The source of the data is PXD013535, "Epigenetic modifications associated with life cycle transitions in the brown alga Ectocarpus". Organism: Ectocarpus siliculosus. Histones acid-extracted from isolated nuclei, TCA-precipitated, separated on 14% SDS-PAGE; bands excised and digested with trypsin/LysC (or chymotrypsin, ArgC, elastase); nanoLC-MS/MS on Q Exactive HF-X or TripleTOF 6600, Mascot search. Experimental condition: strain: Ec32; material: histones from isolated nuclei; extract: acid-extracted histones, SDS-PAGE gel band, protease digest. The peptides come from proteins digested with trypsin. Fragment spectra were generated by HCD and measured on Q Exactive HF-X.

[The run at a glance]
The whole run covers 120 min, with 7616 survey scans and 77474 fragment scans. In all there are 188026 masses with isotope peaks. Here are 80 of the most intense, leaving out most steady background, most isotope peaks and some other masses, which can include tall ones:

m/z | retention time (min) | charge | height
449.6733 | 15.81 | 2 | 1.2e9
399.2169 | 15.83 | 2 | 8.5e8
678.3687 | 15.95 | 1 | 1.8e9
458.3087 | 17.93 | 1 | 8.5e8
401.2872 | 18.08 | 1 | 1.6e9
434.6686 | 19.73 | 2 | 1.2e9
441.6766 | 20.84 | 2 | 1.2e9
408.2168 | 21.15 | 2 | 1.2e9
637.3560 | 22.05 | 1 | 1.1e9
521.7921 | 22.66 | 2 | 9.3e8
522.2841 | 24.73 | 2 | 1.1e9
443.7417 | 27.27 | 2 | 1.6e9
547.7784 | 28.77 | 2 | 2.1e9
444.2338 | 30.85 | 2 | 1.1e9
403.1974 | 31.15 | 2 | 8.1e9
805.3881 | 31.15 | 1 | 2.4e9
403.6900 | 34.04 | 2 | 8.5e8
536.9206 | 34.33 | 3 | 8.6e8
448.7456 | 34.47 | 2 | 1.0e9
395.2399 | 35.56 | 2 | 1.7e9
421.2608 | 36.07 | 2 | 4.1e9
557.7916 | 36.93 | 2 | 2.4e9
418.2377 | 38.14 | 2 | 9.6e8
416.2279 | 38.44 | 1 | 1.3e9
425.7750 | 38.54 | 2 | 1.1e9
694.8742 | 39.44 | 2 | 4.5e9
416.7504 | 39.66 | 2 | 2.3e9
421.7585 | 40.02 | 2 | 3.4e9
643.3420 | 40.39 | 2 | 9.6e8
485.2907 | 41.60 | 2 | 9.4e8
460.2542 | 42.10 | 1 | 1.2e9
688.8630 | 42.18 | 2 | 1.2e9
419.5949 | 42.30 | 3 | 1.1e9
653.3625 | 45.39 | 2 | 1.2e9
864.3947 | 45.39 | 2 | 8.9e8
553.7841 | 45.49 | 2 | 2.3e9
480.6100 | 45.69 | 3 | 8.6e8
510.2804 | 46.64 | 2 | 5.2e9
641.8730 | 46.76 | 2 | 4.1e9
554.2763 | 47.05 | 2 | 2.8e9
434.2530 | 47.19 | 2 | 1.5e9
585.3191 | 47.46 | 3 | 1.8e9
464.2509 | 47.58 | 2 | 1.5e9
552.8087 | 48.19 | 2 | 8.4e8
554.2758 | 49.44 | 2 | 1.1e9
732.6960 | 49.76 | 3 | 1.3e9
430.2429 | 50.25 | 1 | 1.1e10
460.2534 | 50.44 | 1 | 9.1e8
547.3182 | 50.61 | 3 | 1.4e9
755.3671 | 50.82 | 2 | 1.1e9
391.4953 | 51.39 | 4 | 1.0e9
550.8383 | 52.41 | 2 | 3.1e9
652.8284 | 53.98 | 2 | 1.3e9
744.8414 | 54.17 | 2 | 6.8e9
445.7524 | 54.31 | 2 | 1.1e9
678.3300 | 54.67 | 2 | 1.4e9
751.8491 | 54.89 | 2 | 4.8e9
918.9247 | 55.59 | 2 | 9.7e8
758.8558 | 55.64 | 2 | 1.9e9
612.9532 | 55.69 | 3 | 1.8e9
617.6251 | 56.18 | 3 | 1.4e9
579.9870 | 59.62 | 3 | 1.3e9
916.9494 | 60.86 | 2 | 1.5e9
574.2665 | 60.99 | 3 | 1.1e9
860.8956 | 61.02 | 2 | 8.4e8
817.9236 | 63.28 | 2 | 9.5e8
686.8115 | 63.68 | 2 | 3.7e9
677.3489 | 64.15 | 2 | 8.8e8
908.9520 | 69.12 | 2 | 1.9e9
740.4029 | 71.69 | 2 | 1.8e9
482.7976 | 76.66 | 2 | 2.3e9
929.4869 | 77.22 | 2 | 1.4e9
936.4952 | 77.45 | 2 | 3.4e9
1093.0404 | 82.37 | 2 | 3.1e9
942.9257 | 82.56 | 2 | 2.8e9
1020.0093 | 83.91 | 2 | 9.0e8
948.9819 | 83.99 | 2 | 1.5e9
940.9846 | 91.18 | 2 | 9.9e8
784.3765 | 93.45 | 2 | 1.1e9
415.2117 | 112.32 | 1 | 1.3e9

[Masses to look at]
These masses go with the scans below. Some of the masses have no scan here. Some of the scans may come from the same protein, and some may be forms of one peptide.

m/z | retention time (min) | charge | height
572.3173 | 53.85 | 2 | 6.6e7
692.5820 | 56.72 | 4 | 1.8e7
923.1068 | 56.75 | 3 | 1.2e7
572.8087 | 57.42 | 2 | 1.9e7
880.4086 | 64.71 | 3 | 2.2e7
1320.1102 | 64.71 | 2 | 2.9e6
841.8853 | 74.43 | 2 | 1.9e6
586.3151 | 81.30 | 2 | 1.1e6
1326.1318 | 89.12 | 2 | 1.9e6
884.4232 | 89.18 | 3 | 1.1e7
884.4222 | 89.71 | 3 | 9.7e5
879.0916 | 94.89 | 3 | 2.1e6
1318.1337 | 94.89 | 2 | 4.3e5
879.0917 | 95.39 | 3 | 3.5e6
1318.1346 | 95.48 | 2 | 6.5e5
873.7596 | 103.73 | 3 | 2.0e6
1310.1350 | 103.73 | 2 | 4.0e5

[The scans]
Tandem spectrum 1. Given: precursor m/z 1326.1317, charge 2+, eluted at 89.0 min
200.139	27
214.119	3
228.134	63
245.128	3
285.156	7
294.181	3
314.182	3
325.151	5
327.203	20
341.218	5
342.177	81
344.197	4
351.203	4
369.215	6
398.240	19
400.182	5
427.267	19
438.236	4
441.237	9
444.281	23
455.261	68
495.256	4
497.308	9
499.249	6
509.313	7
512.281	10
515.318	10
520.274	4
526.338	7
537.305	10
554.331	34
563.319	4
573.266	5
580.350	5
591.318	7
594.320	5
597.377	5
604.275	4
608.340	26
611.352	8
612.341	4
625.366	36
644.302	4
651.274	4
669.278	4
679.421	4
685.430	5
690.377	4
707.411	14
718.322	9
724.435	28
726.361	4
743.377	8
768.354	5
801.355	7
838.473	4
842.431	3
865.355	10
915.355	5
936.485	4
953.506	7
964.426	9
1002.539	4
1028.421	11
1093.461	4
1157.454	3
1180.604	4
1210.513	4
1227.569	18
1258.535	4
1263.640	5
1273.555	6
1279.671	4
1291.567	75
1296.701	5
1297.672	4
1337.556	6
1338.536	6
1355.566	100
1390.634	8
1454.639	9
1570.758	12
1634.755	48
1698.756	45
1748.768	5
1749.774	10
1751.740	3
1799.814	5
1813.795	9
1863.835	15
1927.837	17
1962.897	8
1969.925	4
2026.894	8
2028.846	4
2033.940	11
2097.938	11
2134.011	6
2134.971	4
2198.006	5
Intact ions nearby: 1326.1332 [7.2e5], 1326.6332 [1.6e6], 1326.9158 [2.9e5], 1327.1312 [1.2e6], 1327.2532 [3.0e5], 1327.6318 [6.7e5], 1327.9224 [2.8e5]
Candidate peptides:
- NINIVAVNDPFVPTEYM[Oxidation]NYM[Oxidation]FK, probability 0.99
Protein: Glyceraldehyde-3-phosphate dehydrogenase (Esi_0378_0002, D7FZL5)
Assignments: 200.14 [a2]; 214.12 [int(VN)]; 228.13 [b2]; 245.13 [int(PF)]; 285.16 [int(AVN)]; 294.18 [y2]; 314.18 [a3]; 325.15 [b3-NH3]; 327.20 [int(NIV)]; 341.22 [int(INI)]; 342.18 [b3]; 344.20 [int(PFV)]; 398.24 [int(NIVA)]; 400.18 [int(AVND)]; 427.27 [a4]; 438.24 [b4-NH3]; 455.26 [b4]; 526.34 [a5]; 537.31 [b5-NH3]; 554.33 [b5]; 597.38 [a6]; 604.28 [y4]; 608.34 [b6-NH3]; 625.37 [b6]; 707.41 [b7-NH3]; 718.32 [y5]; 724.44 [b7]; 801.36 [y12(2+)]; 838.47 [b8]; 865.36 [y6]; 936.49 [b9-NH3]; 953.51 [b9]; 964.43 [y15(2+)]; 1028.42 [y7]; 1093.46 [y8-CH4SO]; 1157.45 [y8]; 1180.60 [b11-NH3]; 1279.67 [b12-NH3]; 1291.57 [y10-CH4SO]; 1296.70 [b12]; 1337.56 [y10-H2O]; 1338.54 [y10-NH3]; 1355.57 [y10]; 1390.63 [y11-CH4SO]; 1454.64 [y11]; 1634.76 [y13-CH4SO]; 1698.76 [y13]; 1749.77 [y14-CH4SO]; 1813.80 [y14]; 1863.84 [y15-CH4SO]; 1927.84 [y15]; 1962.90 [y16-CH4SO]; 2026.89 [y16]; 2033.94 [y17-CH4SO]; 2097.94 [y17]

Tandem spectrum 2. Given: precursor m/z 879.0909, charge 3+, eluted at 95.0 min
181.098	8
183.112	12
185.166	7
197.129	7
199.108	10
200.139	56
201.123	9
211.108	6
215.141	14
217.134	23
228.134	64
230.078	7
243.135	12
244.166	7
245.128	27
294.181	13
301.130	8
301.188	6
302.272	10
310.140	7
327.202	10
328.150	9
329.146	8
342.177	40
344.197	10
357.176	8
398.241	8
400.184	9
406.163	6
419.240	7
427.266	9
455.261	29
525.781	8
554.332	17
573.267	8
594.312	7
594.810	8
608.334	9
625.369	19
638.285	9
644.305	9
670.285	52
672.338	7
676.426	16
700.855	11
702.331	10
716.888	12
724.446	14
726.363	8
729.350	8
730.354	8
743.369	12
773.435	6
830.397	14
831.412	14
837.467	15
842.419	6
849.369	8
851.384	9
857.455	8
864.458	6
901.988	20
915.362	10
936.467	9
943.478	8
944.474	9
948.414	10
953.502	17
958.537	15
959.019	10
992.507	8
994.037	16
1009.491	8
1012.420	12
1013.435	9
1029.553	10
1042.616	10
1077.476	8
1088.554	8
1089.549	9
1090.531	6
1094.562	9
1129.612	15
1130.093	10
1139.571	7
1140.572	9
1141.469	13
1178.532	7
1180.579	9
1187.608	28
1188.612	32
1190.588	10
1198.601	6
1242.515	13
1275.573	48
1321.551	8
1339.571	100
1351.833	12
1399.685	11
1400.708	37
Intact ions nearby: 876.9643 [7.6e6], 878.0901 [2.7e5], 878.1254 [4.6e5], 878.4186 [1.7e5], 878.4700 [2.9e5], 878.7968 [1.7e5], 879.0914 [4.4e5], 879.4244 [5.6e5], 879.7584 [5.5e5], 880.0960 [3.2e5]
Relative to scan 1, the neutral mass is about 16.00 Da lighter. Shared peaks include scan 1's b2, b3, b4, b5, b6, b7, b9 and y2. Moved by the same mass: scan 1's y5 to 702.33, y6 to 849.37, y7 to 1012.42, y8 to 1141.47, y10 to 1339.57.
Candidate peptides:
- NINIVAVNDPFVPTEYM[Oxidation]NYMFK, probability 0.95
Protein: Glyceraldehyde-3-phosphate dehydrogenase (Esi_0378_0002, D7FZL5)
Assignments: 200.14 [a2]; 211.11 [b2-NH3]; 228.13 [b2]; 294.18 [y2]; 310.14 [int(PTE-H2O)]; 327.20 [int(NIV)]; 328.15 [int(PTE)]; 329.15 [int(VND)]; 342.18 [b3]; 344.20 [int(PFV)]; 398.24 [int(NIVA)]; 400.18 [int(AVND)]; 427.27 [a4]; 455.26 [b4]; 554.33 [b5]; 608.33 [b6-NH3]; 625.37 [b6]; 638.29 [y10-CH4SO(2+)]; 670.29 [y10(2+)]; 702.33 [y5]; 724.45 [b7]; 849.37 [y6]; 936.47 [b9-NH3]; 953.50 [b9]; 1012.42 [y7]; 1077.48 [y8-CH4SO]; 1141.47 [y8]; 1180.58 [b11-NH3]; 1242.52 [y9]; 1275.57 [y10-CH4SO]; 1321.55 [y10-H2O]; 1339.57 [y10]

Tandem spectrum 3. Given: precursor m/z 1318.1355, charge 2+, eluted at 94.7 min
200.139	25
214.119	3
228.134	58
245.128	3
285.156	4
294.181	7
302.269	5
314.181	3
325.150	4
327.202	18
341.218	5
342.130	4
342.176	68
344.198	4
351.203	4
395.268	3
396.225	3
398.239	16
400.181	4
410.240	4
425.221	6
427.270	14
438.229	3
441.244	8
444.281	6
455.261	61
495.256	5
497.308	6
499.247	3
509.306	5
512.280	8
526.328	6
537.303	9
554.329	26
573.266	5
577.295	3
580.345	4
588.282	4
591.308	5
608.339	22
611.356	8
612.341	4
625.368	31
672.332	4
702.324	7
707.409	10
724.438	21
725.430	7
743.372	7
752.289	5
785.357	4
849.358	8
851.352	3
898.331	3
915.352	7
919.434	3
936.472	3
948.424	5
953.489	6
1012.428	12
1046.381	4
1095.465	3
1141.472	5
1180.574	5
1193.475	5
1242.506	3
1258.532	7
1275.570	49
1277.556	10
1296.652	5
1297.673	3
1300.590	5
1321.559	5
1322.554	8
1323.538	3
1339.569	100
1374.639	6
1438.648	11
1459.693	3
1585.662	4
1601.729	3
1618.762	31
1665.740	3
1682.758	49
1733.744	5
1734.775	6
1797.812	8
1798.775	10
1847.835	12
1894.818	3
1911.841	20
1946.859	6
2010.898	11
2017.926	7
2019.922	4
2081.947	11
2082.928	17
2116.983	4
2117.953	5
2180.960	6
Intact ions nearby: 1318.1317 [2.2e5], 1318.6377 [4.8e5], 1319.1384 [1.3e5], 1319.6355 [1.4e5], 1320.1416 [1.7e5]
Same neutral mass as scan 2, at another charge and at about the same time. The peaks in common include scan 2's b9, y2, y5, y6, y7, y8, y9 and y10.
Candidate peptides:
- NINIVAVNDPFVPTEYM[Oxidation]NYMFK, probability 0.99
Protein: Glyceraldehyde-3-phosphate dehydrogenase (Esi_0378_0002, D7FZL5)
Assignments: 200.14 [a2]; 214.12 [int(VN)]; 228.13 [b2]; 245.13 [int(PF)]; 285.16 [int(AVN)]; 294.18 [y2]; 314.18 [a3]; 325.15 [b3-NH3]; 327.20 [int(NIV)]; 341.22 [int(INI)]; 342.18 [b3]; 344.20 [int(PFV)]; 398.24 [int(NIVA)]; 400.18 [int(AVND)]; 425.22 [y3]; 438.23 [b4-NH3]; 455.26 [b4]; 537.30 [b5-NH3]; 554.33 [b5]; 588.28 [y4]; 608.34 [b6-NH3]; 625.37 [b6]; 702.32 [y5]; 707.41 [b7-NH3]; 724.44 [b7]; 752.29 [int(PTEYM[Oxidation]N)]; 849.36 [y6]; 936.47 [b9-NH3]; 948.42 [y7-CH4SO]; 953.49 [b9]; 1012.43 [y7]; 1141.47 [y8]; 1242.51 [y9]; 1275.57 [y10-CH4SO]; 1321.56 [y10-H2O]; 1322.55 [y10-NH3]; 1339.57 [y10]; 1374.64 [y11-CH4SO]; 1438.65 [y11]; 1618.76 [y13-CH4SO]; 1665.74 [y13-NH3]; 1682.76 [y13]; 1797.81 [y14]; 1847.84 [y15-CH4SO]; 1894.82 [y15-NH3]; 1911.84 [y15]; 2010.90 [y16]; 2017.93 [y17-CH4SO]; 2081.95 [y17]

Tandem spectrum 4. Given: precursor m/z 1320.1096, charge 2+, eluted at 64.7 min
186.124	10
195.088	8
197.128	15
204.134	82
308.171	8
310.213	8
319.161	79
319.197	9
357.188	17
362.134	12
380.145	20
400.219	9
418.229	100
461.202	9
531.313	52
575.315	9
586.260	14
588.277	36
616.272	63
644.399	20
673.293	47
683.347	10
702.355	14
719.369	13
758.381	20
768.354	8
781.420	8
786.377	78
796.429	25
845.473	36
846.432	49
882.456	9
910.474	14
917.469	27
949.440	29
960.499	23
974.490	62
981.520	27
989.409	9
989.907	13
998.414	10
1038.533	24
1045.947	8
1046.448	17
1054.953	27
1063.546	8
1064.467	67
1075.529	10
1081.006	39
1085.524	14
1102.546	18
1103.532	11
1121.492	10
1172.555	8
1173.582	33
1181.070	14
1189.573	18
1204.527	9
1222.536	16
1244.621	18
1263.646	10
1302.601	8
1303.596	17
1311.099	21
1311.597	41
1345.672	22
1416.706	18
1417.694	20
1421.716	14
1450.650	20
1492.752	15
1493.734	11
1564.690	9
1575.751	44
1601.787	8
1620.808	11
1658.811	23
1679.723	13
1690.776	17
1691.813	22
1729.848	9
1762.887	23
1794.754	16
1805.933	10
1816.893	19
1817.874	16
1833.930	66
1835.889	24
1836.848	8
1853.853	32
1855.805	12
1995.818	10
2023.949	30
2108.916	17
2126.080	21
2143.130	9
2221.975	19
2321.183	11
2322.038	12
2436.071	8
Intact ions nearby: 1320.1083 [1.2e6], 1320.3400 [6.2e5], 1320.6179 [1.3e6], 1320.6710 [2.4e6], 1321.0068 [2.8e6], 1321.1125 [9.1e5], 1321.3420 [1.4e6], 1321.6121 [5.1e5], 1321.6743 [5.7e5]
Candidate peptides:
- YDTVHGIYDGTVENDDSNLIVDGK, probability 0.99
Protein: Glyceraldehyde-3-phosphate dehydrogenase (Esi_0378_0002, D7FZL5)
Assignments: 186.12 [y2-H2O]; 195.09 [int(HG)]; 204.13 [y2]; 308.17 [int(HGI)]; 319.16 [y3]; 362.13 [b3-H2O]; 380.15 [b3]; 400.22 [y4-H2O]; 418.23 [y4]; 461.20 [b4-H2O]; 531.31 [y5]; 588.28 [a5]; 616.27 [b5]; 644.40 [y6]; 673.29 [b6]; 758.38 [a7]; 786.38 [b7]; 845.47 [y8]; 949.44 [b8]; 960.50 [y9]; 989.41 [b18-H2O(2+)]; 989.91 [b18-NH3(2+)]; 998.41 [b18(2+)]; 1045.95 [b19-H2O(2+)]; 1046.45 [b9-H2O]; 1054.95 [b19(2+)]; 1064.47 [b9]; 1075.53 [y10]; 1081.01 [y20(2+)]; 1121.49 [b10]; 1181.07 [y22(2+)]; 1189.57 [y11]; 1204.53 [b11-H2O]; 1222.54 [b11]; 1303.60 [b12-H2O]; 1311.10 [precursor-H2O(2+)]; 1311.60 [precursor-NH3(2+)]; 1450.65 [b13]; 1564.69 [b14]; 1575.75 [y15]; 1679.72 [b15]; 1690.78 [y16]; 1794.75 [b16]; 1853.85 [y17]; 1995.82 [b18]; 2023.95 [y19]; 2108.92 [b19]; 2221.98 [b20]; 2436.07 [b22]

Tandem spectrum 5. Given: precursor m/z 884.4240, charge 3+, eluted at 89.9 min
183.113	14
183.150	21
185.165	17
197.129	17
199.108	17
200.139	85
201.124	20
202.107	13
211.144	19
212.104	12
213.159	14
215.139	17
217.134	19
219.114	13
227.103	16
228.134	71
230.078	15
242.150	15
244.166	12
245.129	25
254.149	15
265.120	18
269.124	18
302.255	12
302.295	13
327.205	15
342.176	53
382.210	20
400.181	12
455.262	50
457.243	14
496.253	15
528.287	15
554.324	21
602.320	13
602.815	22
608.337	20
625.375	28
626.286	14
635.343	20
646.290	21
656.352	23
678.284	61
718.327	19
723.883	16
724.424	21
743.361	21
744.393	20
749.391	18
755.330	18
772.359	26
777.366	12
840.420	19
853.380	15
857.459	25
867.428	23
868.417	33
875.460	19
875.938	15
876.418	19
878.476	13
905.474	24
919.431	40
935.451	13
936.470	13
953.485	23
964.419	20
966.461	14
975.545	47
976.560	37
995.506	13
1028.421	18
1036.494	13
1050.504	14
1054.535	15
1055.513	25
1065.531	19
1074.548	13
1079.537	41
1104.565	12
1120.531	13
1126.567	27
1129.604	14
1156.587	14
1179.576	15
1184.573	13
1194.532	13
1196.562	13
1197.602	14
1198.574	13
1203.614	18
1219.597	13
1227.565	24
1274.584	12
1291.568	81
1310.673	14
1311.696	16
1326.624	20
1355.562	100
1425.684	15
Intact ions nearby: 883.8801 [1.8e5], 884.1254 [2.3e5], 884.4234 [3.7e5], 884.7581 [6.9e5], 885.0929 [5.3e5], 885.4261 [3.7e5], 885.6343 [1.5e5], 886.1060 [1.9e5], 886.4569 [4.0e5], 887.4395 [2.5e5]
Same neutral mass as scan 1, at another charge. Shared peaks include that scan's b4, b5, b6, b7, y5, y7, y10 and y15(2+).
Candidate peptides:
- NINIVAVNDPFVPTEYM[Oxidation]NYM[Oxidation]FK, probability 0.90
Protein: Glyceraldehyde-3-phosphate dehydrogenase (Esi_0378_0002, D7FZL5)
Assignments: 200.14 [a2]; 228.13 [b2]; 327.21 [int(NIV)]; 342.18 [b3]; 400.18 [int(AVND)]; 455.26 [b4]; 554.32 [b5]; 608.34 [b6-NH3]; 625.38 [b6]; 646.29 [y10-CH4SO(2+)]; 678.28 [y10(2+)]; 718.33 [y5]; 724.42 [b7]; 936.47 [b9-NH3]; 964.42 [y15(2+)]; 1028.42 [y7]; 1291.57 [y10-CH4SO]; 1355.56 [y10]

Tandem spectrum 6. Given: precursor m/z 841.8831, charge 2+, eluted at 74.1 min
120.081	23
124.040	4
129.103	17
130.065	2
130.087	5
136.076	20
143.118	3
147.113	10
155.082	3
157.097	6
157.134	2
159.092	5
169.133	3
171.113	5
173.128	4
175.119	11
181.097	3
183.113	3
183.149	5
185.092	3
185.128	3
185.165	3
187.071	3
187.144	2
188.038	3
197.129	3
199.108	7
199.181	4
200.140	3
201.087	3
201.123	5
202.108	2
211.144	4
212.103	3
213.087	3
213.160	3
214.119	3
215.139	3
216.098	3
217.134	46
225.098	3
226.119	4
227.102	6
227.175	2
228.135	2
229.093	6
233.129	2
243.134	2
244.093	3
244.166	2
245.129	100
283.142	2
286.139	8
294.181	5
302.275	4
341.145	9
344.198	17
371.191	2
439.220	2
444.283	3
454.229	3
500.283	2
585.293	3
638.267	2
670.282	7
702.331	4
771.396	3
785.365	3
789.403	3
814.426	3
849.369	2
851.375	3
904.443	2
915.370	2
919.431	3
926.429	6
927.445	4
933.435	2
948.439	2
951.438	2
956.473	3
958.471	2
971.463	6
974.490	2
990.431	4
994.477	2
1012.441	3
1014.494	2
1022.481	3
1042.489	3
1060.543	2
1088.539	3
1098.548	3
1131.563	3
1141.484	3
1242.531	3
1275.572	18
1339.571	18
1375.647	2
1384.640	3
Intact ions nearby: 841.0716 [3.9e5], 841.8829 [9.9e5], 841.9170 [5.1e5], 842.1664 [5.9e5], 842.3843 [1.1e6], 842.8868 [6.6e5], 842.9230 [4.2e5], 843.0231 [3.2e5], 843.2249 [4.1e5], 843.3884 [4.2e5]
Against scan 2, the neutral mass is about 952.50 Da lighter. Recurring here: that scan's y2, y5, y6, y7, y8, y9, y10 and y10(2+).
Candidate peptides:
- PFVPTEYM[Oxidation]NYMFK, probability 0.95
Protein: Glyceraldehyde-3-phosphate dehydrogenase (Esi_0378_0002, D7FZL5)
Assignments: 120.08 [F immonium]; 129.10 [y1-H2O]; 130.09 [y1-NH3]; 136.08 [Y immonium]; 147.11 [y1]; 169.13 [int(VP-CO)]; 171.11 [int(PT-CO)]; 181.10 [int(PT-H2O)]; 197.13 [int(VP)]; 199.11 [int(PT)]; 217.13 [a2]; 245.13 [b2]; 294.18 [y2]; 344.20 [b3]; 670.28 [y10(2+)]; 702.33 [y5]; 785.37 [y6-CH4SO]; 849.37 [y6]; 1012.44 [y7]; 1141.48 [y8]; 1242.53 [y9]; 1275.57 [y10-CH4SO]; 1339.57 [y10]

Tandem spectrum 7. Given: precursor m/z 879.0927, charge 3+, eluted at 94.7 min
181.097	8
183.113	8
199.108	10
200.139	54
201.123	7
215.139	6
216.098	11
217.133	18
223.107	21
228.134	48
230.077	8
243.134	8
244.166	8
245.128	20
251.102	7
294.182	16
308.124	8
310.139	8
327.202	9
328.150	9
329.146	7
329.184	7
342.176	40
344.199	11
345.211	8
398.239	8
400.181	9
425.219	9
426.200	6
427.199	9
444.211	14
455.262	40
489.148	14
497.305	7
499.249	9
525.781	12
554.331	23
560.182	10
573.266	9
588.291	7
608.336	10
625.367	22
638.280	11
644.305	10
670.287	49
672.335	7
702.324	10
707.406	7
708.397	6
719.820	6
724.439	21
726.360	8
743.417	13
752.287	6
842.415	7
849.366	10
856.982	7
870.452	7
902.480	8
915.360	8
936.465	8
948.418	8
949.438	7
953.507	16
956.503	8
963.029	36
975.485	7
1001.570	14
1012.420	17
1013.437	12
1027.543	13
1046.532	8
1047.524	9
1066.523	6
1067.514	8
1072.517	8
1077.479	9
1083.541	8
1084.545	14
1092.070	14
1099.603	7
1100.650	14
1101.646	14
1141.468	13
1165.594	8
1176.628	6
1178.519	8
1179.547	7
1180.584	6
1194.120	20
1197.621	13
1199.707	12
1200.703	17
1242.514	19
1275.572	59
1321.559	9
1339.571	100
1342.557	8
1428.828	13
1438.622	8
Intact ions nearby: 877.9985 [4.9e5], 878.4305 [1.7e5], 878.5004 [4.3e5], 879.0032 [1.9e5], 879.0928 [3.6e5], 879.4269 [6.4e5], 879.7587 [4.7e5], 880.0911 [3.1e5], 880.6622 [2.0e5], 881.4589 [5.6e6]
The same neutral mass as scan 3, at another charge and at about the same time. Shared peaks include that scan's y4, y5, y6, y7, y8, y9, y10 and y11.
Candidate peptides:
- NINIVAVNDPFVPTEYM[Oxidation]NYMFK, probability 0.99
Protein: Glyceraldehyde-3-phosphate dehydrogenase (Esi_0378_0002, D7FZL5)
Assignments: 181.10 [int(PT-H2O)]; 199.11 [int(PT)]; 200.14 [a2]; 217.13 [int(PF-CO)]; 228.13 [b2]; 230.08 [int(ND)]; 245.13 [int(PF)]; 294.18 [y2]; 310.14 [int(PTE-H2O)]; 327.20 [int(NIV)]; 328.15 [int(PTE)]; 329.15 [int(VND)]; 342.18 [b3]; 344.20 [int(PFV)]; 398.24 [int(NIVA)]; 400.18 [int(AVND)]; 425.22 [y3]; 426.20 [int(VNDP)]; 455.26 [b4]; 554.33 [b5]; 588.29 [y4]; 608.34 [b6-NH3]; 625.37 [b6]; 670.29 [y10(2+)]; 702.32 [y5]; 707.41 [b7-NH3]; 719.82 [y11(2+)]; 724.44 [b7]; 752.29 [int(PTEYM[Oxidation]N)]; 849.37 [y6]; 936.47 [b9-NH3]; 953.51 [b9]; 1012.42 [y7]; 1141.47 [y8]; 1178.52 [y9-CH4SO]; 1180.58 [b11-NH3]; 1197.62 [b11]; 1242.51 [y9]; 1275.57 [y10-CH4SO]; 1321.56 [y10-H2O]; 1339.57 [y10]; 1438.62 [y11]

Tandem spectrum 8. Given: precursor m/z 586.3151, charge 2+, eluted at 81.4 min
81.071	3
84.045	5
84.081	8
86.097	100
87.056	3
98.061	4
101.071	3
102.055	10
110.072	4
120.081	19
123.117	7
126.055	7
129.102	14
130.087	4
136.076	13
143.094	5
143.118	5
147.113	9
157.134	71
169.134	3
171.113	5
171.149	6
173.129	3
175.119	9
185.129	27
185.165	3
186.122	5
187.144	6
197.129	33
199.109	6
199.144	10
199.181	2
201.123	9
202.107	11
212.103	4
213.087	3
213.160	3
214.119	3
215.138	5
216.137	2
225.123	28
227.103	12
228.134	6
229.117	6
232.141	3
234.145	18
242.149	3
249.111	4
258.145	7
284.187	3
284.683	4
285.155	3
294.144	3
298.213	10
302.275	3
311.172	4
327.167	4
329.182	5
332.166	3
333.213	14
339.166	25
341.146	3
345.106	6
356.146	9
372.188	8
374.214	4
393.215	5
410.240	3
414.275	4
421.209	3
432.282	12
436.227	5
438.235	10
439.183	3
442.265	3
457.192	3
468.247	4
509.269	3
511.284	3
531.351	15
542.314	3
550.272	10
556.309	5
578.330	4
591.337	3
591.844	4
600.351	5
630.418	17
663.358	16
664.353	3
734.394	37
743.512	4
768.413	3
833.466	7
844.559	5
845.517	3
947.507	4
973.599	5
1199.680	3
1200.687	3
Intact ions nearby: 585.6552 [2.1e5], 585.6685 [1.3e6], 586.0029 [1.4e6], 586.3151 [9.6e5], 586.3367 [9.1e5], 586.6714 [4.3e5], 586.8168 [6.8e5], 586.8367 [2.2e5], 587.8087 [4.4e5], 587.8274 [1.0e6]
Candidate peptides:
- [Formyl]-PVNVAINGFGR, probability 0.85
- something unlisted, probability 0.15
Protein: Glyceraldehyde-3-phosphate dehydrogenase (Esi_0378_0002, D7FZL5)
Assignments: 86.10 [L/I immonium]; 87.06 [N immonium]; 98.06 [a1]; 120.08 [F immonium]; 126.06 [b1]; 175.12 [y1]; 197.13 [a2]; 225.12 [b2]; 232.14 [y2]; 285.16 [int(NVA)]; 311.17 [a3]; 339.17 [b3]; 410.24 [a4]; 421.21 [b4-NH3]; 436.23 [y4]; 438.24 [b4]; 509.27 [b5]; 550.27 [y5]; 663.36 [y6]; 734.39 [y7]; 833.47 [y8]; 947.51 [y9]

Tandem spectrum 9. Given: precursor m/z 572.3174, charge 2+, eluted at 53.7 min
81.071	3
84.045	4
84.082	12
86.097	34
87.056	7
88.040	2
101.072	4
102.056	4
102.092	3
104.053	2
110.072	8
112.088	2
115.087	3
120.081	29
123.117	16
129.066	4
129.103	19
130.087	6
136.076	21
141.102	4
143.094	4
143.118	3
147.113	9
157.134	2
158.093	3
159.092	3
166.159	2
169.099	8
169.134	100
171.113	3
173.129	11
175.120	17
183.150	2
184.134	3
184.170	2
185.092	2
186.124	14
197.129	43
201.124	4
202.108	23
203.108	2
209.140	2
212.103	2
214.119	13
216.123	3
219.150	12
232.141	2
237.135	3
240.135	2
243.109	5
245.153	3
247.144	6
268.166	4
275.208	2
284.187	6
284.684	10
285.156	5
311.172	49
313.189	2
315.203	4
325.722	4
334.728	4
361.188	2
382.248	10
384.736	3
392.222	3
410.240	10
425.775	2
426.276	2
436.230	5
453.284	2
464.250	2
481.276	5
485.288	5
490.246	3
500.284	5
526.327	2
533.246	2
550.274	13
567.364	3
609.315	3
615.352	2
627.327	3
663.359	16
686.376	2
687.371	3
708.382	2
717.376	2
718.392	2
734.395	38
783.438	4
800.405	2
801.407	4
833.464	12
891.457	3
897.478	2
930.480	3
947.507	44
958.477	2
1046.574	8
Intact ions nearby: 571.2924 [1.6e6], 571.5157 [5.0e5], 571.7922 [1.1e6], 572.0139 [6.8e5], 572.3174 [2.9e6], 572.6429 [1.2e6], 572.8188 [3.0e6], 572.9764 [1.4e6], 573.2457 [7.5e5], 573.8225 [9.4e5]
Compared with scan 8, the neutral mass is about 28.00 Da lighter. The peaks in common include scan 8's y1, y2, y4, y5, y6, y7, y8 and y9. Shifted by that mass: that scan's b2 to 197.13, b3 to 311.17, b4 to 410.24, b5 to 481.28.
Candidate peptides:
- PVNVAINGFGR, probability 0.99
Protein: Glyceraldehyde-3-phosphate dehydrogenase (Esi_0378_0002, D7FZL5)
Assignments: 86.10 [L/I immonium]; 87.06 [N immonium]; 112.09 [R-NH3 immonium]; 120.08 [F immonium]; 143.12 [int(VA-CO)]; 158.09 [y1-NH3]; 169.13 [a2]; 171.11 [int(VA)]; 175.12 [y1]; 186.12 [int(VN-CO)]; 197.13 [b2]; 214.12 [int(VN)]; 232.14 [y2]; 285.16 [int(NVA)]; 311.17 [b3]; 313.19 [int(VNV)]; 382.25 [a4]; 410.24 [b4]; 436.23 [y4]; 453.28 [a5]; 464.25 [b5-NH3]; 481.28 [b5]; 533.25 [y5-NH3]; 550.27 [y5]; 663.36 [y6]; 734.40 [y7]; 833.46 [y8]; 930.48 [y9-NH3]; 947.51 [y9]; 1046.57 [y10]

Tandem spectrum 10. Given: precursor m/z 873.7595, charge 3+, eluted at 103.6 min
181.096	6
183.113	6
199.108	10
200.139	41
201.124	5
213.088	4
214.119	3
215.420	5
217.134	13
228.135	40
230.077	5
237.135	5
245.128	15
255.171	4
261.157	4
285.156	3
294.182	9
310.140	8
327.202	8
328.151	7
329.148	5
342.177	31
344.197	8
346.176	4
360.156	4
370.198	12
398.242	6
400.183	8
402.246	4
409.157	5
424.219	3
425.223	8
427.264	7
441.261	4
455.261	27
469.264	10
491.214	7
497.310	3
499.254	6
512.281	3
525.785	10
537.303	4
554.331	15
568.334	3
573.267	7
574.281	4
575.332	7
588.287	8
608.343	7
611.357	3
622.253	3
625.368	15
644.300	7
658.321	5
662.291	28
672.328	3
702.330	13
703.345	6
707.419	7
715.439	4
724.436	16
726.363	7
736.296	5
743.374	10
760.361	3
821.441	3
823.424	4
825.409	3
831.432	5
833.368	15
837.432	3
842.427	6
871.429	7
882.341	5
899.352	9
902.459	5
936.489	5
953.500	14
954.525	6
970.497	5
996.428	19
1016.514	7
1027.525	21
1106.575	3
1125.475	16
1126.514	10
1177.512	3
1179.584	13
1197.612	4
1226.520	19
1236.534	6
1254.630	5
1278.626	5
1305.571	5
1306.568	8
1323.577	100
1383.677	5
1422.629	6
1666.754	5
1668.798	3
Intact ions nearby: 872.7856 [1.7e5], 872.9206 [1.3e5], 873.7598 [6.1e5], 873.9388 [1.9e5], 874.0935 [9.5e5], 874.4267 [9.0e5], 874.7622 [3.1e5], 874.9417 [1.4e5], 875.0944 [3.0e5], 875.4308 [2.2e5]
Against scan 2, this peptide measures about 15.99 Da lighter. The peaks in common include scan 2's b3, b4, b5, b6, b7, b9, y2 and y5. Shifted by that mass: that scan's y6 to 833.37, y7 to 996.43, y8 to 1125.48, y9 to 1226.52, y10 to 1323.58.
Candidate peptides:
- NINIVAVNDPFVPTEYMNYMFK, probability 0.99
Protein: Glyceraldehyde-3-phosphate dehydrogenase (Esi_0378_0002, D7FZL5)
Assignments: 181.10 [int(PT-H2O)]; 199.11 [int(PT)]; 200.14 [a2]; 213.09 [int(DP)]; 214.12 [int(VN)]; 217.13 [int(PF-CO)]; 228.14 [b2]; 230.08 [int(ND)]; 245.13 [int(PF)]; 285.16 [int(AVN)]; 294.18 [y2]; 310.14 [int(PTE-H2O)]; 327.20 [int(NIV)]; 328.15 [int(PTE)]; 329.15 [int(VND)]; 342.18 [b3]; 344.20 [int(PFV)]; 360.16 [int(DPF)]; 398.24 [int(NIVA)]; 400.18 [int(AVND)]; 409.16 [int(YMN)]; 425.22 [y3]; 427.26 [a4]; 455.26 [b4]; 491.21 [int(PTEY)]; 537.30 [b5-NH3]; 554.33 [b5]; 588.29 [y4]; 608.34 [b6-NH3]; 622.25 [int(PTEYM)]; 625.37 [b6]; 662.29 [y10(2+)]; 702.33 [y5]; 724.44 [b7]; 736.30 [int(PTEYMN)]; 833.37 [y6]; 936.49 [b9-NH3]; 953.50 [b9]; 996.43 [y7]; 1125.48 [y8]; 1226.52 [y9]; 1305.57 [y10-H2O]; 1306.57 [y10-H2O iso1]; 1323.58 [y10]; 1422.63 [y11]; 1666.75 [y13]
Likely also present: YSIEQVGVNVSFYGGK (2+), giving 261.16 [y3]; 424.22 [y4]; 658.32 [y6]; 871.43 [y8]; 970.50 [y9]; 1027.53 [y10]

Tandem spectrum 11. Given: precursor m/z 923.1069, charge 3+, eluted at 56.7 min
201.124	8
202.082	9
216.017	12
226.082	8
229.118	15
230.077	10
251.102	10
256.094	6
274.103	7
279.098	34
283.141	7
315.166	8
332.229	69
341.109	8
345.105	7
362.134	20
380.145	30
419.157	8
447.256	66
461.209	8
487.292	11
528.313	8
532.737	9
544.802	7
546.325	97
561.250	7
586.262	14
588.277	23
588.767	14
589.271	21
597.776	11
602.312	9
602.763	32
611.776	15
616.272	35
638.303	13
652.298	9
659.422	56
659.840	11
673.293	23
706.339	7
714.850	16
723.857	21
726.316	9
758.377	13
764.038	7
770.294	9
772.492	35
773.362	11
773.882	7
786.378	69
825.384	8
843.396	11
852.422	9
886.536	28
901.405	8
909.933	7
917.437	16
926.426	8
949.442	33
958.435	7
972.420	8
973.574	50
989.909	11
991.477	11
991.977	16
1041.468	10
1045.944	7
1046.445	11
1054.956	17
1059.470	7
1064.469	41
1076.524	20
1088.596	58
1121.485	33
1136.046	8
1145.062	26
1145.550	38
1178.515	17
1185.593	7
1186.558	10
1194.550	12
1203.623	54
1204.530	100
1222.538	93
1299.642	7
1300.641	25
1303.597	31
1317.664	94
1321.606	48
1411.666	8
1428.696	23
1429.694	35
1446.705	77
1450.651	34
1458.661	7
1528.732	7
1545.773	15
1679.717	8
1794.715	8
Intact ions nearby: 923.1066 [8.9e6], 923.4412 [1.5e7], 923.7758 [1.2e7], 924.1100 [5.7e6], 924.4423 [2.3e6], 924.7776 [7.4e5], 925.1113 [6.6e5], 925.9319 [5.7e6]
Against scan 4, the neutral mass is about 128.09 Da heavier. Recurring here: scan 4's b7, b8, b9, b10, b11, b13, b15 and b19(2+). Shifted by that mass: scan 4's y2 to 332.23 (y3 here), y3 to 447.26 (y4 here), y4 to 546.33 (y5 here), y6 to 772.49 (y7 here), y8 to 973.57 (y9 here).
Candidate peptides:
- YDTVHGIYDGTVENDDSNLIVDGKK, probability 0.99
Protein: Glyceraldehyde-3-phosphate dehydrogenase (Esi_0378_0002, D7FZL5)
Assignments: 201.12 [int(TV)]; 202.08 [int(SN)]; 229.12 [int(VE)]; 230.08 [int(ND)]; 251.10 [a2]; 256.09 [int(DGT-H2O)]; 274.10 [int(DGT)]; 279.10 [b2]; 315.17 [int(SNL)]; 332.23 [y3]; 345.11 [int(NDD)]; 362.13 [b3-H2O]; 380.15 [b3]; 447.26 [y4]; 487.29 [y9(2+)]; 528.31 [y5-H2O]; 532.74 [b9(2+)]; 544.80 [y10(2+)]; 546.33 [y5]; 561.25 [b10(2+)]; 588.28 [a5]; 602.31 [y11(2+)]; 602.76 [b11-H2O(2+)]; 611.78 [b11(2+)]; 616.27 [b5]; 652.30 [b12-H2O(2+)]; 673.29 [b6]; 714.85 [y13-H2O(2+)]; 723.86 [y13(2+)]; 772.49 [y7]; 786.38 [b7]; 852.42 [y16(2+)]; 886.54 [y8]; 909.93 [y17(2+)]; 917.44 [precursor-NH3(3+)]; 949.44 [b8]; 973.57 [y9]; 989.91 [b18-NH3(2+)]; 991.48 [y18(2+)]; 991.98 [y18(2+) iso1]; 1045.94 [b19-H2O(2+)]; 1046.45 [b19-H2O(2+) iso1]; 1054.96 [b19(2+)]; 1064.47 [b9]; 1076.52 [y20(2+)]; 1088.60 [y10]; 1121.49 [b10]; 1136.05 [y21-H2O(2+)]; 1145.06 [y21(2+)]; 1194.55 [a11]; 1203.62 [y11]; 1204.53 [b11-H2O]; 1222.54 [b11]; 1300.64 [y12-NH3]; 1303.60 [b12-H2O]; 1317.66 [y12]; 1321.61 [b12]; 1428.70 [y13-H2O]; 1429.69 [y13-H2O iso1]; 1446.71 [y13]; 1450.65 [b13]; 1545.77 [y14]; 1679.72 [b15]

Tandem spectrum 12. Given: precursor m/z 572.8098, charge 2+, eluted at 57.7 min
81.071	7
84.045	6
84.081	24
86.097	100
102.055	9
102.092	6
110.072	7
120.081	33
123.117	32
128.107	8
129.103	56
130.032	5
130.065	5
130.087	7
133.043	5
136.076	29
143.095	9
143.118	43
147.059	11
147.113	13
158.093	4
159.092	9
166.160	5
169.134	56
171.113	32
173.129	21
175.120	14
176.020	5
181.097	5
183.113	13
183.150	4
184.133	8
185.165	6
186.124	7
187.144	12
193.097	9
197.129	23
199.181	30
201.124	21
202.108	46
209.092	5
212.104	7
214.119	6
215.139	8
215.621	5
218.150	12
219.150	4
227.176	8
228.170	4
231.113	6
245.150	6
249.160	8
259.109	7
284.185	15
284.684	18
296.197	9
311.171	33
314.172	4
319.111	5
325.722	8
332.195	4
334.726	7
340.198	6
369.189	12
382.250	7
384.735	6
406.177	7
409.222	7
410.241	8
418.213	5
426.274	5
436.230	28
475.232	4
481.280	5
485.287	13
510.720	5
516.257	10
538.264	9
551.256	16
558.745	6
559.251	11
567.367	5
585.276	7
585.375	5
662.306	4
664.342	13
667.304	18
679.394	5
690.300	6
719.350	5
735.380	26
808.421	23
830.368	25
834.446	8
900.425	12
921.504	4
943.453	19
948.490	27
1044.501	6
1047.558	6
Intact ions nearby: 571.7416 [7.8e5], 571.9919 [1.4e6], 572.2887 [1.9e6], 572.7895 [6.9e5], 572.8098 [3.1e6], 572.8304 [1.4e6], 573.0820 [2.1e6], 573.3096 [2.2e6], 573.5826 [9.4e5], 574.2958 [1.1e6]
Compared with scan 9, this peptide measures about 0.98 Da heavier. Recurring here: scan 9's b2, b3, b4, b5, y1 and y4. Shifted by that mass: scan 9's y5 to 551.26, y6 to 664.34, y7 to 735.38, y8 to 834.45, y9 to 948.49.
Candidate peptides:
- PVNVAIN[Deamidated]GFGR, probability 0.99
Protein: Glyceraldehyde-3-phosphate dehydrogenase (Esi_0378_0002, D7FZL5)
Assignments: 86.10 [L/I immonium]; 120.08 [F immonium]; 158.09 [y1-NH3]; 169.13 [a2]; 175.12 [y1]; 197.13 [b2]; 311.17 [b3]; 410.24 [b4]; 436.23 [y4]; 481.28 [b5]; 551.26 [y5]; 664.34 [y6]; 735.38 [y7]; 834.45 [y8]; 948.49 [y9]; 1047.56 [y10]

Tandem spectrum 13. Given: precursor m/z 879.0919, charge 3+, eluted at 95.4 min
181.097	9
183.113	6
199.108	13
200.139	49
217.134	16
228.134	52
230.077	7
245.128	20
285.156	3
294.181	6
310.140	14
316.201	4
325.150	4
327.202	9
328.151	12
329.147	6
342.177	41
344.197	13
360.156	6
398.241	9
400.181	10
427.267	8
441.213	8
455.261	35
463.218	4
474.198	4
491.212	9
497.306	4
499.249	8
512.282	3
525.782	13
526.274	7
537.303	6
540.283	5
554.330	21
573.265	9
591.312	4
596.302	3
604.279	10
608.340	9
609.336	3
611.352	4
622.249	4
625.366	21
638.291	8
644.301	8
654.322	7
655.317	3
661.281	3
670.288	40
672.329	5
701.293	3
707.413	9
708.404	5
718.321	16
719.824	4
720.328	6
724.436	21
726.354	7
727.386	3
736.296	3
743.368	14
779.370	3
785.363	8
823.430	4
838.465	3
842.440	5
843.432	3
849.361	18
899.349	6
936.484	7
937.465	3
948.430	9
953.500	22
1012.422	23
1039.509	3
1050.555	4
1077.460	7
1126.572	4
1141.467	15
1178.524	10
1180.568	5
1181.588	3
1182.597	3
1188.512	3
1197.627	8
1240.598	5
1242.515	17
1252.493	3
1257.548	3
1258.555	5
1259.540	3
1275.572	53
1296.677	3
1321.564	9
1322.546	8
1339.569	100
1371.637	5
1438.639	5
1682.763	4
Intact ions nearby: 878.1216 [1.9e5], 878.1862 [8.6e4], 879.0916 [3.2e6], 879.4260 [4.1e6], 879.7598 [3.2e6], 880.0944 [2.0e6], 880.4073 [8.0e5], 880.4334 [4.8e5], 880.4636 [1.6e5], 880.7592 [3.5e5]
Same precursor as scan 7. A modification may sit on another residue here, which would move the fragments between the two sites. The peaks in common include scan 7's y6, y7, y8, y9, y10, y10(2+), y11 and y11(2+).
Candidate peptides:
- NINIVAVNDPFVPTEYMNYM[Oxidation]FK, probability 0.99
Protein: Glyceraldehyde-3-phosphate dehydrogenase (Esi_0378_0002, D7FZL5)
Assignments: 181.10 [int(PT-H2O)]; 199.11 [int(PT)]; 200.14 [a2]; 217.13 [int(PF-CO)]; 228.13 [b2]; 230.08 [int(ND)]; 245.13 [int(PF)]; 285.16 [int(AVN)]; 294.18 [y2]; 310.14 [int(PTE-H2O)]; 325.15 [b3-NH3]; 327.20 [int(NIV)]; 328.15 [int(PTE)]; 329.15 [int(VND)]; 342.18 [b3]; 344.20 [int(PFV)]; 360.16 [int(DPF)]; 398.24 [int(NIVA)]; 400.18 [int(AVND)]; 427.27 [a4]; 441.21 [y3]; 455.26 [b4]; 474.20 [int(NDPF)]; 491.21 [int(PTEY)]; 537.30 [b5-NH3]; 540.28 [y4-CH4SO]; 554.33 [b5]; 604.28 [y4]; 608.34 [b6-NH3]; 625.37 [b6]; 638.29 [y10-CH4SO(2+)]; 654.32 [y5-CH4SO]; 661.28 [y10-H2O(2+)]; 670.29 [y10(2+)]; 701.29 [y5-NH3]; 707.41 [b7-NH3]; 718.32 [y5]; 719.82 [y11(2+)]; 720.33 [y11(2+) iso1]; 724.44 [b7]; 736.30 [int(PTEYMN)]; 785.36 [y6-CH4SO]; 849.36 [y6]; 936.48 [b9-NH3]; 948.43 [y7-CH4SO]; 953.50 [b9]; 1012.42 [y7]; 1050.56 [b10]; 1141.47 [y8]; 1178.52 [y9-CH4SO]; 1197.63 [b11]; 1242.52 [y9]; 1275.57 [y10-CH4SO]; 1321.56 [y10-H2O]; 1322.55 [y10-NH3]; 1339.57 [y10]; 1438.64 [y11]; 1682.76 [y13]

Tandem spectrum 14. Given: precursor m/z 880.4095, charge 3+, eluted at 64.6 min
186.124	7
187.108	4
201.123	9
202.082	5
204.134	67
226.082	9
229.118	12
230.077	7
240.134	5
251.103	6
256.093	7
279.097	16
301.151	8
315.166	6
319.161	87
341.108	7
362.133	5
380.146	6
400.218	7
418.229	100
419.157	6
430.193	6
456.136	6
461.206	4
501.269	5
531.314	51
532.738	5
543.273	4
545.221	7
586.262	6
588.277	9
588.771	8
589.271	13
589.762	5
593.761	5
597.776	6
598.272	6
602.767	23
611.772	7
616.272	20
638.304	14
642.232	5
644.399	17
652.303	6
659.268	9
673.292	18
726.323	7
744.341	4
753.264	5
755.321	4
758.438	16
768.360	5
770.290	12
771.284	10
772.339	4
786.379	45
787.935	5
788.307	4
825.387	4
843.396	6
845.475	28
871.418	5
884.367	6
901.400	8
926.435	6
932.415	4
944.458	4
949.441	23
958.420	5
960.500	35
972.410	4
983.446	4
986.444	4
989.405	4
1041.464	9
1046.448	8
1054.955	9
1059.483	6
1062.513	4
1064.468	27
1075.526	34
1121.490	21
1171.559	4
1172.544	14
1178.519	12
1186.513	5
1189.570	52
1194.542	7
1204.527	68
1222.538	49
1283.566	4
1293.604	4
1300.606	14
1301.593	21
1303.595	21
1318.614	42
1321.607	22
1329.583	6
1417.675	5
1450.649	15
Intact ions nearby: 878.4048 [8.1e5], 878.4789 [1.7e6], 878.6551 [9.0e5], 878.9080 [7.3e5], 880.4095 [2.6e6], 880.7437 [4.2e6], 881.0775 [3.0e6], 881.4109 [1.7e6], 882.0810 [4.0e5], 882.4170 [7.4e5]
The same neutral mass as scan 4, at another charge and at about the same time. The peaks in common include that scan's y3, y4, y5, y6, y8, y9, y10 and y11.
Candidate peptides:
- YDTVHGIYDGTVENDDSNLIVDGK, probability 0.99
Protein: Glyceraldehyde-3-phosphate dehydrogenase (Esi_0378_0002, D7FZL5)
Assignments: 186.12 [y2-H2O]; 187.11 [y2-NH3]; 201.12 [int(TV)]; 202.08 [int(SN)]; 204.13 [y2]; 229.12 [int(VE)]; 230.08 [int(ND)]; 251.10 [a2]; 279.10 [b2]; 301.15 [y3-H2O]; 315.17 [int(SNL)]; 319.16 [y3]; 362.13 [b3-H2O]; 380.15 [b3]; 400.22 [y4-H2O]; 418.23 [y4]; 430.19 [int(DSNL)]; 461.21 [b4-H2O]; 531.31 [y5]; 532.74 [b9(2+)]; 588.28 [a5]; 602.77 [b11-H2O(2+)]; 611.77 [b11(2+)]; 616.27 [b5]; 644.40 [y6]; 652.30 [b12-H2O(2+)]; 673.29 [b6]; 758.44 [y7]; 786.38 [b7]; 845.48 [y8]; 949.44 [b8]; 960.50 [y9]; 989.41 [b18-H2O(2+)]; 1046.45 [b9-H2O]; 1054.96 [b19(2+)]; 1064.47 [b9]; 1075.53 [y10]; 1121.49 [b10]; 1171.56 [y11-H2O]; 1172.54 [y11-NH3]; 1189.57 [y11]; 1194.54 [a11]; 1204.53 [b11-H2O]; 1222.54 [b11]; 1293.60 [a12]; 1300.61 [y12-H2O]; 1301.59 [y12-NH3]; 1303.60 [b12-H2O]; 1318.61 [y12]; 1321.61 [b12]; 1417.68 [y13]; 1450.65 [b13]

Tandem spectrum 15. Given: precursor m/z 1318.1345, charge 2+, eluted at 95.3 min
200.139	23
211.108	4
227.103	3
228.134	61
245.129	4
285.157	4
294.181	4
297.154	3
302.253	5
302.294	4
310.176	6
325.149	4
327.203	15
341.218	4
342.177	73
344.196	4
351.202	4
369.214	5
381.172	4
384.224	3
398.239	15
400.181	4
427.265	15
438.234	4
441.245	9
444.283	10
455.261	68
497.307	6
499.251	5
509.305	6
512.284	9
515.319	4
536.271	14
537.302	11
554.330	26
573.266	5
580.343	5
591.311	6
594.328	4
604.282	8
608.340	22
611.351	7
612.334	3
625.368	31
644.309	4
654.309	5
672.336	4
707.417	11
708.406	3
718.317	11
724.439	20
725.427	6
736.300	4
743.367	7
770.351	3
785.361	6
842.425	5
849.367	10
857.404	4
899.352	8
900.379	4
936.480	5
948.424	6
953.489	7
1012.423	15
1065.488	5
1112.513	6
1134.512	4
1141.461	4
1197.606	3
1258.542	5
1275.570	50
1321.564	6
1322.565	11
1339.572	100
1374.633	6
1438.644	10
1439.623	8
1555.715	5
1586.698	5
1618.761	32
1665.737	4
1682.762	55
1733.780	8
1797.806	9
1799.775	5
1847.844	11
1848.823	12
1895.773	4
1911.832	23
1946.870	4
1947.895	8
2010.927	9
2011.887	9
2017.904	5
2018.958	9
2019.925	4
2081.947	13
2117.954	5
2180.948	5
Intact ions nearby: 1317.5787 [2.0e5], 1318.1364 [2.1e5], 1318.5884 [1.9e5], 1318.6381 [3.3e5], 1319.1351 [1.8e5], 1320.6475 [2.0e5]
The same neutral mass as scan 13, at another charge and at about the same time. The peaks in common include that scan's y4, y5, y6, y7, y8, y10, y11 and y13.
Candidate peptides:
- NINIVAVNDPFVPTEYMNYM[Oxidation]FK, probability 0.99
Protein: Glyceraldehyde-3-phosphate dehydrogenase (Esi_0378_0002, D7FZL5)
Assignments: 200.14 [a2]; 211.11 [b2-NH3]; 228.13 [b2]; 245.13 [int(PF)]; 285.16 [int(AVN)]; 294.18 [y2]; 325.15 [b3-NH3]; 327.20 [int(NIV)]; 341.22 [int(INI)]; 342.18 [b3]; 344.20 [int(PFV)]; 384.22 [int(VAVN)]; 398.24 [int(NIVA)]; 400.18 [int(AVND)]; 427.27 [a4]; 438.23 [b4-NH3]; 455.26 [b4]; 537.30 [b5-NH3]; 554.33 [b5]; 604.28 [y4]; 608.34 [b6-NH3]; 625.37 [b6]; 707.42 [b7-NH3]; 718.32 [y5]; 724.44 [b7]; 736.30 [int(PTEYMN)]; 785.36 [y6-CH4SO]; 849.37 [y6]; 936.48 [b9-NH3]; 948.42 [y7-CH4SO]; 953.49 [b9]; 1012.42 [y7]; 1141.46 [y8]; 1197.61 [b11]; 1275.57 [y10-CH4SO]; 1321.56 [y10-H2O]; 1322.57 [y10-NH3]; 1339.57 [y10]; 1374.63 [y11-CH4SO]; 1438.64 [y11]; 1618.76 [y13-CH4SO]; 1665.74 [y13-NH3]; 1682.76 [y13]; 1733.78 [y14-CH4SO]; 1797.81 [y14]; 1847.84 [y15-CH4SO]; 1911.83 [y15]; 2010.93 [y16]; 2081.95 [y17]

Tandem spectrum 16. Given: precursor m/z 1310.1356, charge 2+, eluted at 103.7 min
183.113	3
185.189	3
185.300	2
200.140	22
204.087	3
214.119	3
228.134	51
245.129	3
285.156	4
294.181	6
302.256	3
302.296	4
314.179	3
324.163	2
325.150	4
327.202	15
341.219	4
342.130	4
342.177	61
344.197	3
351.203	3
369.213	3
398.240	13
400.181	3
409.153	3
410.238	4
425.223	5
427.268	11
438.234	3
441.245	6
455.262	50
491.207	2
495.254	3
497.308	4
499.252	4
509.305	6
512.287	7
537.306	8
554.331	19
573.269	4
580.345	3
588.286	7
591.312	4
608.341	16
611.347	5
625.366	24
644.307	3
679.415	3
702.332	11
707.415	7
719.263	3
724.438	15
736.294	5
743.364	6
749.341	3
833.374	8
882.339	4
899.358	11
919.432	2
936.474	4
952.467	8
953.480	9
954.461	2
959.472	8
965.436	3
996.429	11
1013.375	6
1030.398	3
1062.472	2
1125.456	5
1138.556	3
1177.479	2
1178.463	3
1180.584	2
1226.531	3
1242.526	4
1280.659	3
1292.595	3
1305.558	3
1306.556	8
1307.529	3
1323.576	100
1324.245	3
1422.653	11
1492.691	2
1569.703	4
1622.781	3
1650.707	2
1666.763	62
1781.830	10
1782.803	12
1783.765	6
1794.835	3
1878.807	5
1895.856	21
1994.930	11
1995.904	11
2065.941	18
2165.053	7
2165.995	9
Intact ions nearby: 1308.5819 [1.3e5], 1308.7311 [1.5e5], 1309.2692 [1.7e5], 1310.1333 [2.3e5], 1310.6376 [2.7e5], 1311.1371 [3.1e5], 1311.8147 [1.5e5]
The same neutral mass as scan 10, at another charge and at about the same time. The peaks in common include scan 10's y4, y5, y6, y7, y9, y10, y11 and y13.
Candidate peptides:
- NINIVAVNDPFVPTEYMNYMFK, probability 0.99
Protein: Glyceraldehyde-3-phosphate dehydrogenase (Esi_0378_0002, D7FZL5)
Assignments: 200.14 [a2]; 214.12 [int(VN)]; 228.13 [b2]; 245.13 [int(PF)]; 285.16 [int(AVN)]; 294.18 [y2]; 314.18 [a3]; 324.16 [b3-H2O]; 325.15 [b3-NH3]; 327.20 [int(NIV)]; 341.22 [int(INI)]; 342.18 [b3]; 344.20 [int(PFV)]; 398.24 [int(NIVA)]; 400.18 [int(AVND)]; 409.15 [int(YMN)]; 425.22 [y3]; 427.27 [a4]; 438.23 [b4-NH3]; 455.26 [b4]; 537.31 [b5-NH3]; 554.33 [b5]; 588.29 [y4]; 608.34 [b6-NH3]; 625.37 [b6]; 702.33 [y5]; 707.42 [b7-NH3]; 724.44 [b7]; 736.29 [int(PTEYMN)]; 833.37 [y6]; 936.47 [b9-NH3]; 996.43 [y7]; 1180.58 [b11-NH3]; 1226.53 [y9]; 1305.56 [y10-H2O]; 1306.56 [y10-NH3]; 1323.58 [y10]; 1422.65 [y11]; 1569.70 [y12]; 1666.76 [y13]; 1878.81 [y15-NH3]; 1895.86 [y15]; 1994.93 [y16]; 2065.94 [y17]

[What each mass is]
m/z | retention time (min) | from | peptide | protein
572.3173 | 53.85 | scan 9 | PVNVAINGFGR | Glyceraldehyde-3-phosphate dehydrogenase (D7FZL5)
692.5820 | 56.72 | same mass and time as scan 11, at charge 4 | YDTVHGIYDGTVENDDSNLIVDGKK | Glyceraldehyde-3-phosphate dehydrogenase (D7FZL5)
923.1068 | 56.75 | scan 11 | YDTVHGIYDGTVENDDSNLIVDGKK | Glyceraldehyde-3-phosphate dehydrogenase (D7FZL5)
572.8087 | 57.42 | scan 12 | PVNVAIN[Deamidated]GFGR | Glyceraldehyde-3-phosphate dehydrogenase (D7FZL5)
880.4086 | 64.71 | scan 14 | YDTVHGIYDGTVENDDSNLIVDGK | Glyceraldehyde-3-phosphate dehydrogenase (D7FZL5)
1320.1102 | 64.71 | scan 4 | YDTVHGIYDGTVENDDSNLIVDGK | Glyceraldehyde-3-phosphate dehydrogenase (D7FZL5)
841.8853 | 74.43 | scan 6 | PFVPTEYM[Oxidation]NYMFK | Glyceraldehyde-3-phosphate dehydrogenase (D7FZL5)
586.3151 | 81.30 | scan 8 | [Formyl]-PVNVAINGFGR | Glyceraldehyde-3-phosphate dehydrogenase (D7FZL5)
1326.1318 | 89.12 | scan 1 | NINIVAVNDPFVPTEYM[Oxidation]NYM[Oxidation]FK | Glyceraldehyde-3-phosphate dehydrogenase (D7FZL5)
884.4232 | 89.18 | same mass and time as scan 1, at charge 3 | NINIVAVNDPFVPTEYM[Oxidation]NYM[Oxidation]FK | Glyceraldehyde-3-phosphate dehydrogenase (D7FZL5)
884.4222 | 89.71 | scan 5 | NINIVAVNDPFVPTEYM[Oxidation]NYM[Oxidation]FK | Glyceraldehyde-3-phosphate dehydrogenase (D7FZL5)
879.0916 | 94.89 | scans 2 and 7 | NINIVAVNDPFVPTEYM[Oxidation]NYMFK | Glyceraldehyde-3-phosphate dehydrogenase (D7FZL5)
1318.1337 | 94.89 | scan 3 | NINIVAVNDPFVPTEYM[Oxidation]NYMFK | Glyceraldehyde-3-phosphate dehydrogenase (D7FZL5)
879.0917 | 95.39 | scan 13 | NINIVAVNDPFVPTEYMNYM[Oxidation]FK | Glyceraldehyde-3-phosphate dehydrogenase (D7FZL5)
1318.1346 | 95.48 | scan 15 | NINIVAVNDPFVPTEYMNYM[Oxidation]FK | Glyceraldehyde-3-phosphate dehydrogenase (D7FZL5)
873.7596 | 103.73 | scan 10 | NINIVAVNDPFVPTEYMNYMFK | Glyceraldehyde-3-phosphate dehydrogenase (D7FZL5)
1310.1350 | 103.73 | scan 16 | NINIVAVNDPFVPTEYMNYMFK | Glyceraldehyde-3-phosphate dehydrogenase (D7FZL5)

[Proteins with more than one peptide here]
- Scans 1, 2, 3, 4, 5, 6, 7, 8, 9, 10, 11, 12, 13, 14, 15 and 16: 5 peptides of Glyceraldehyde-3-phosphate dehydrogenase (Esi_0378_0002, D7FZL5). These scans cover residues 2-12 and 26-72 of its 324 residues.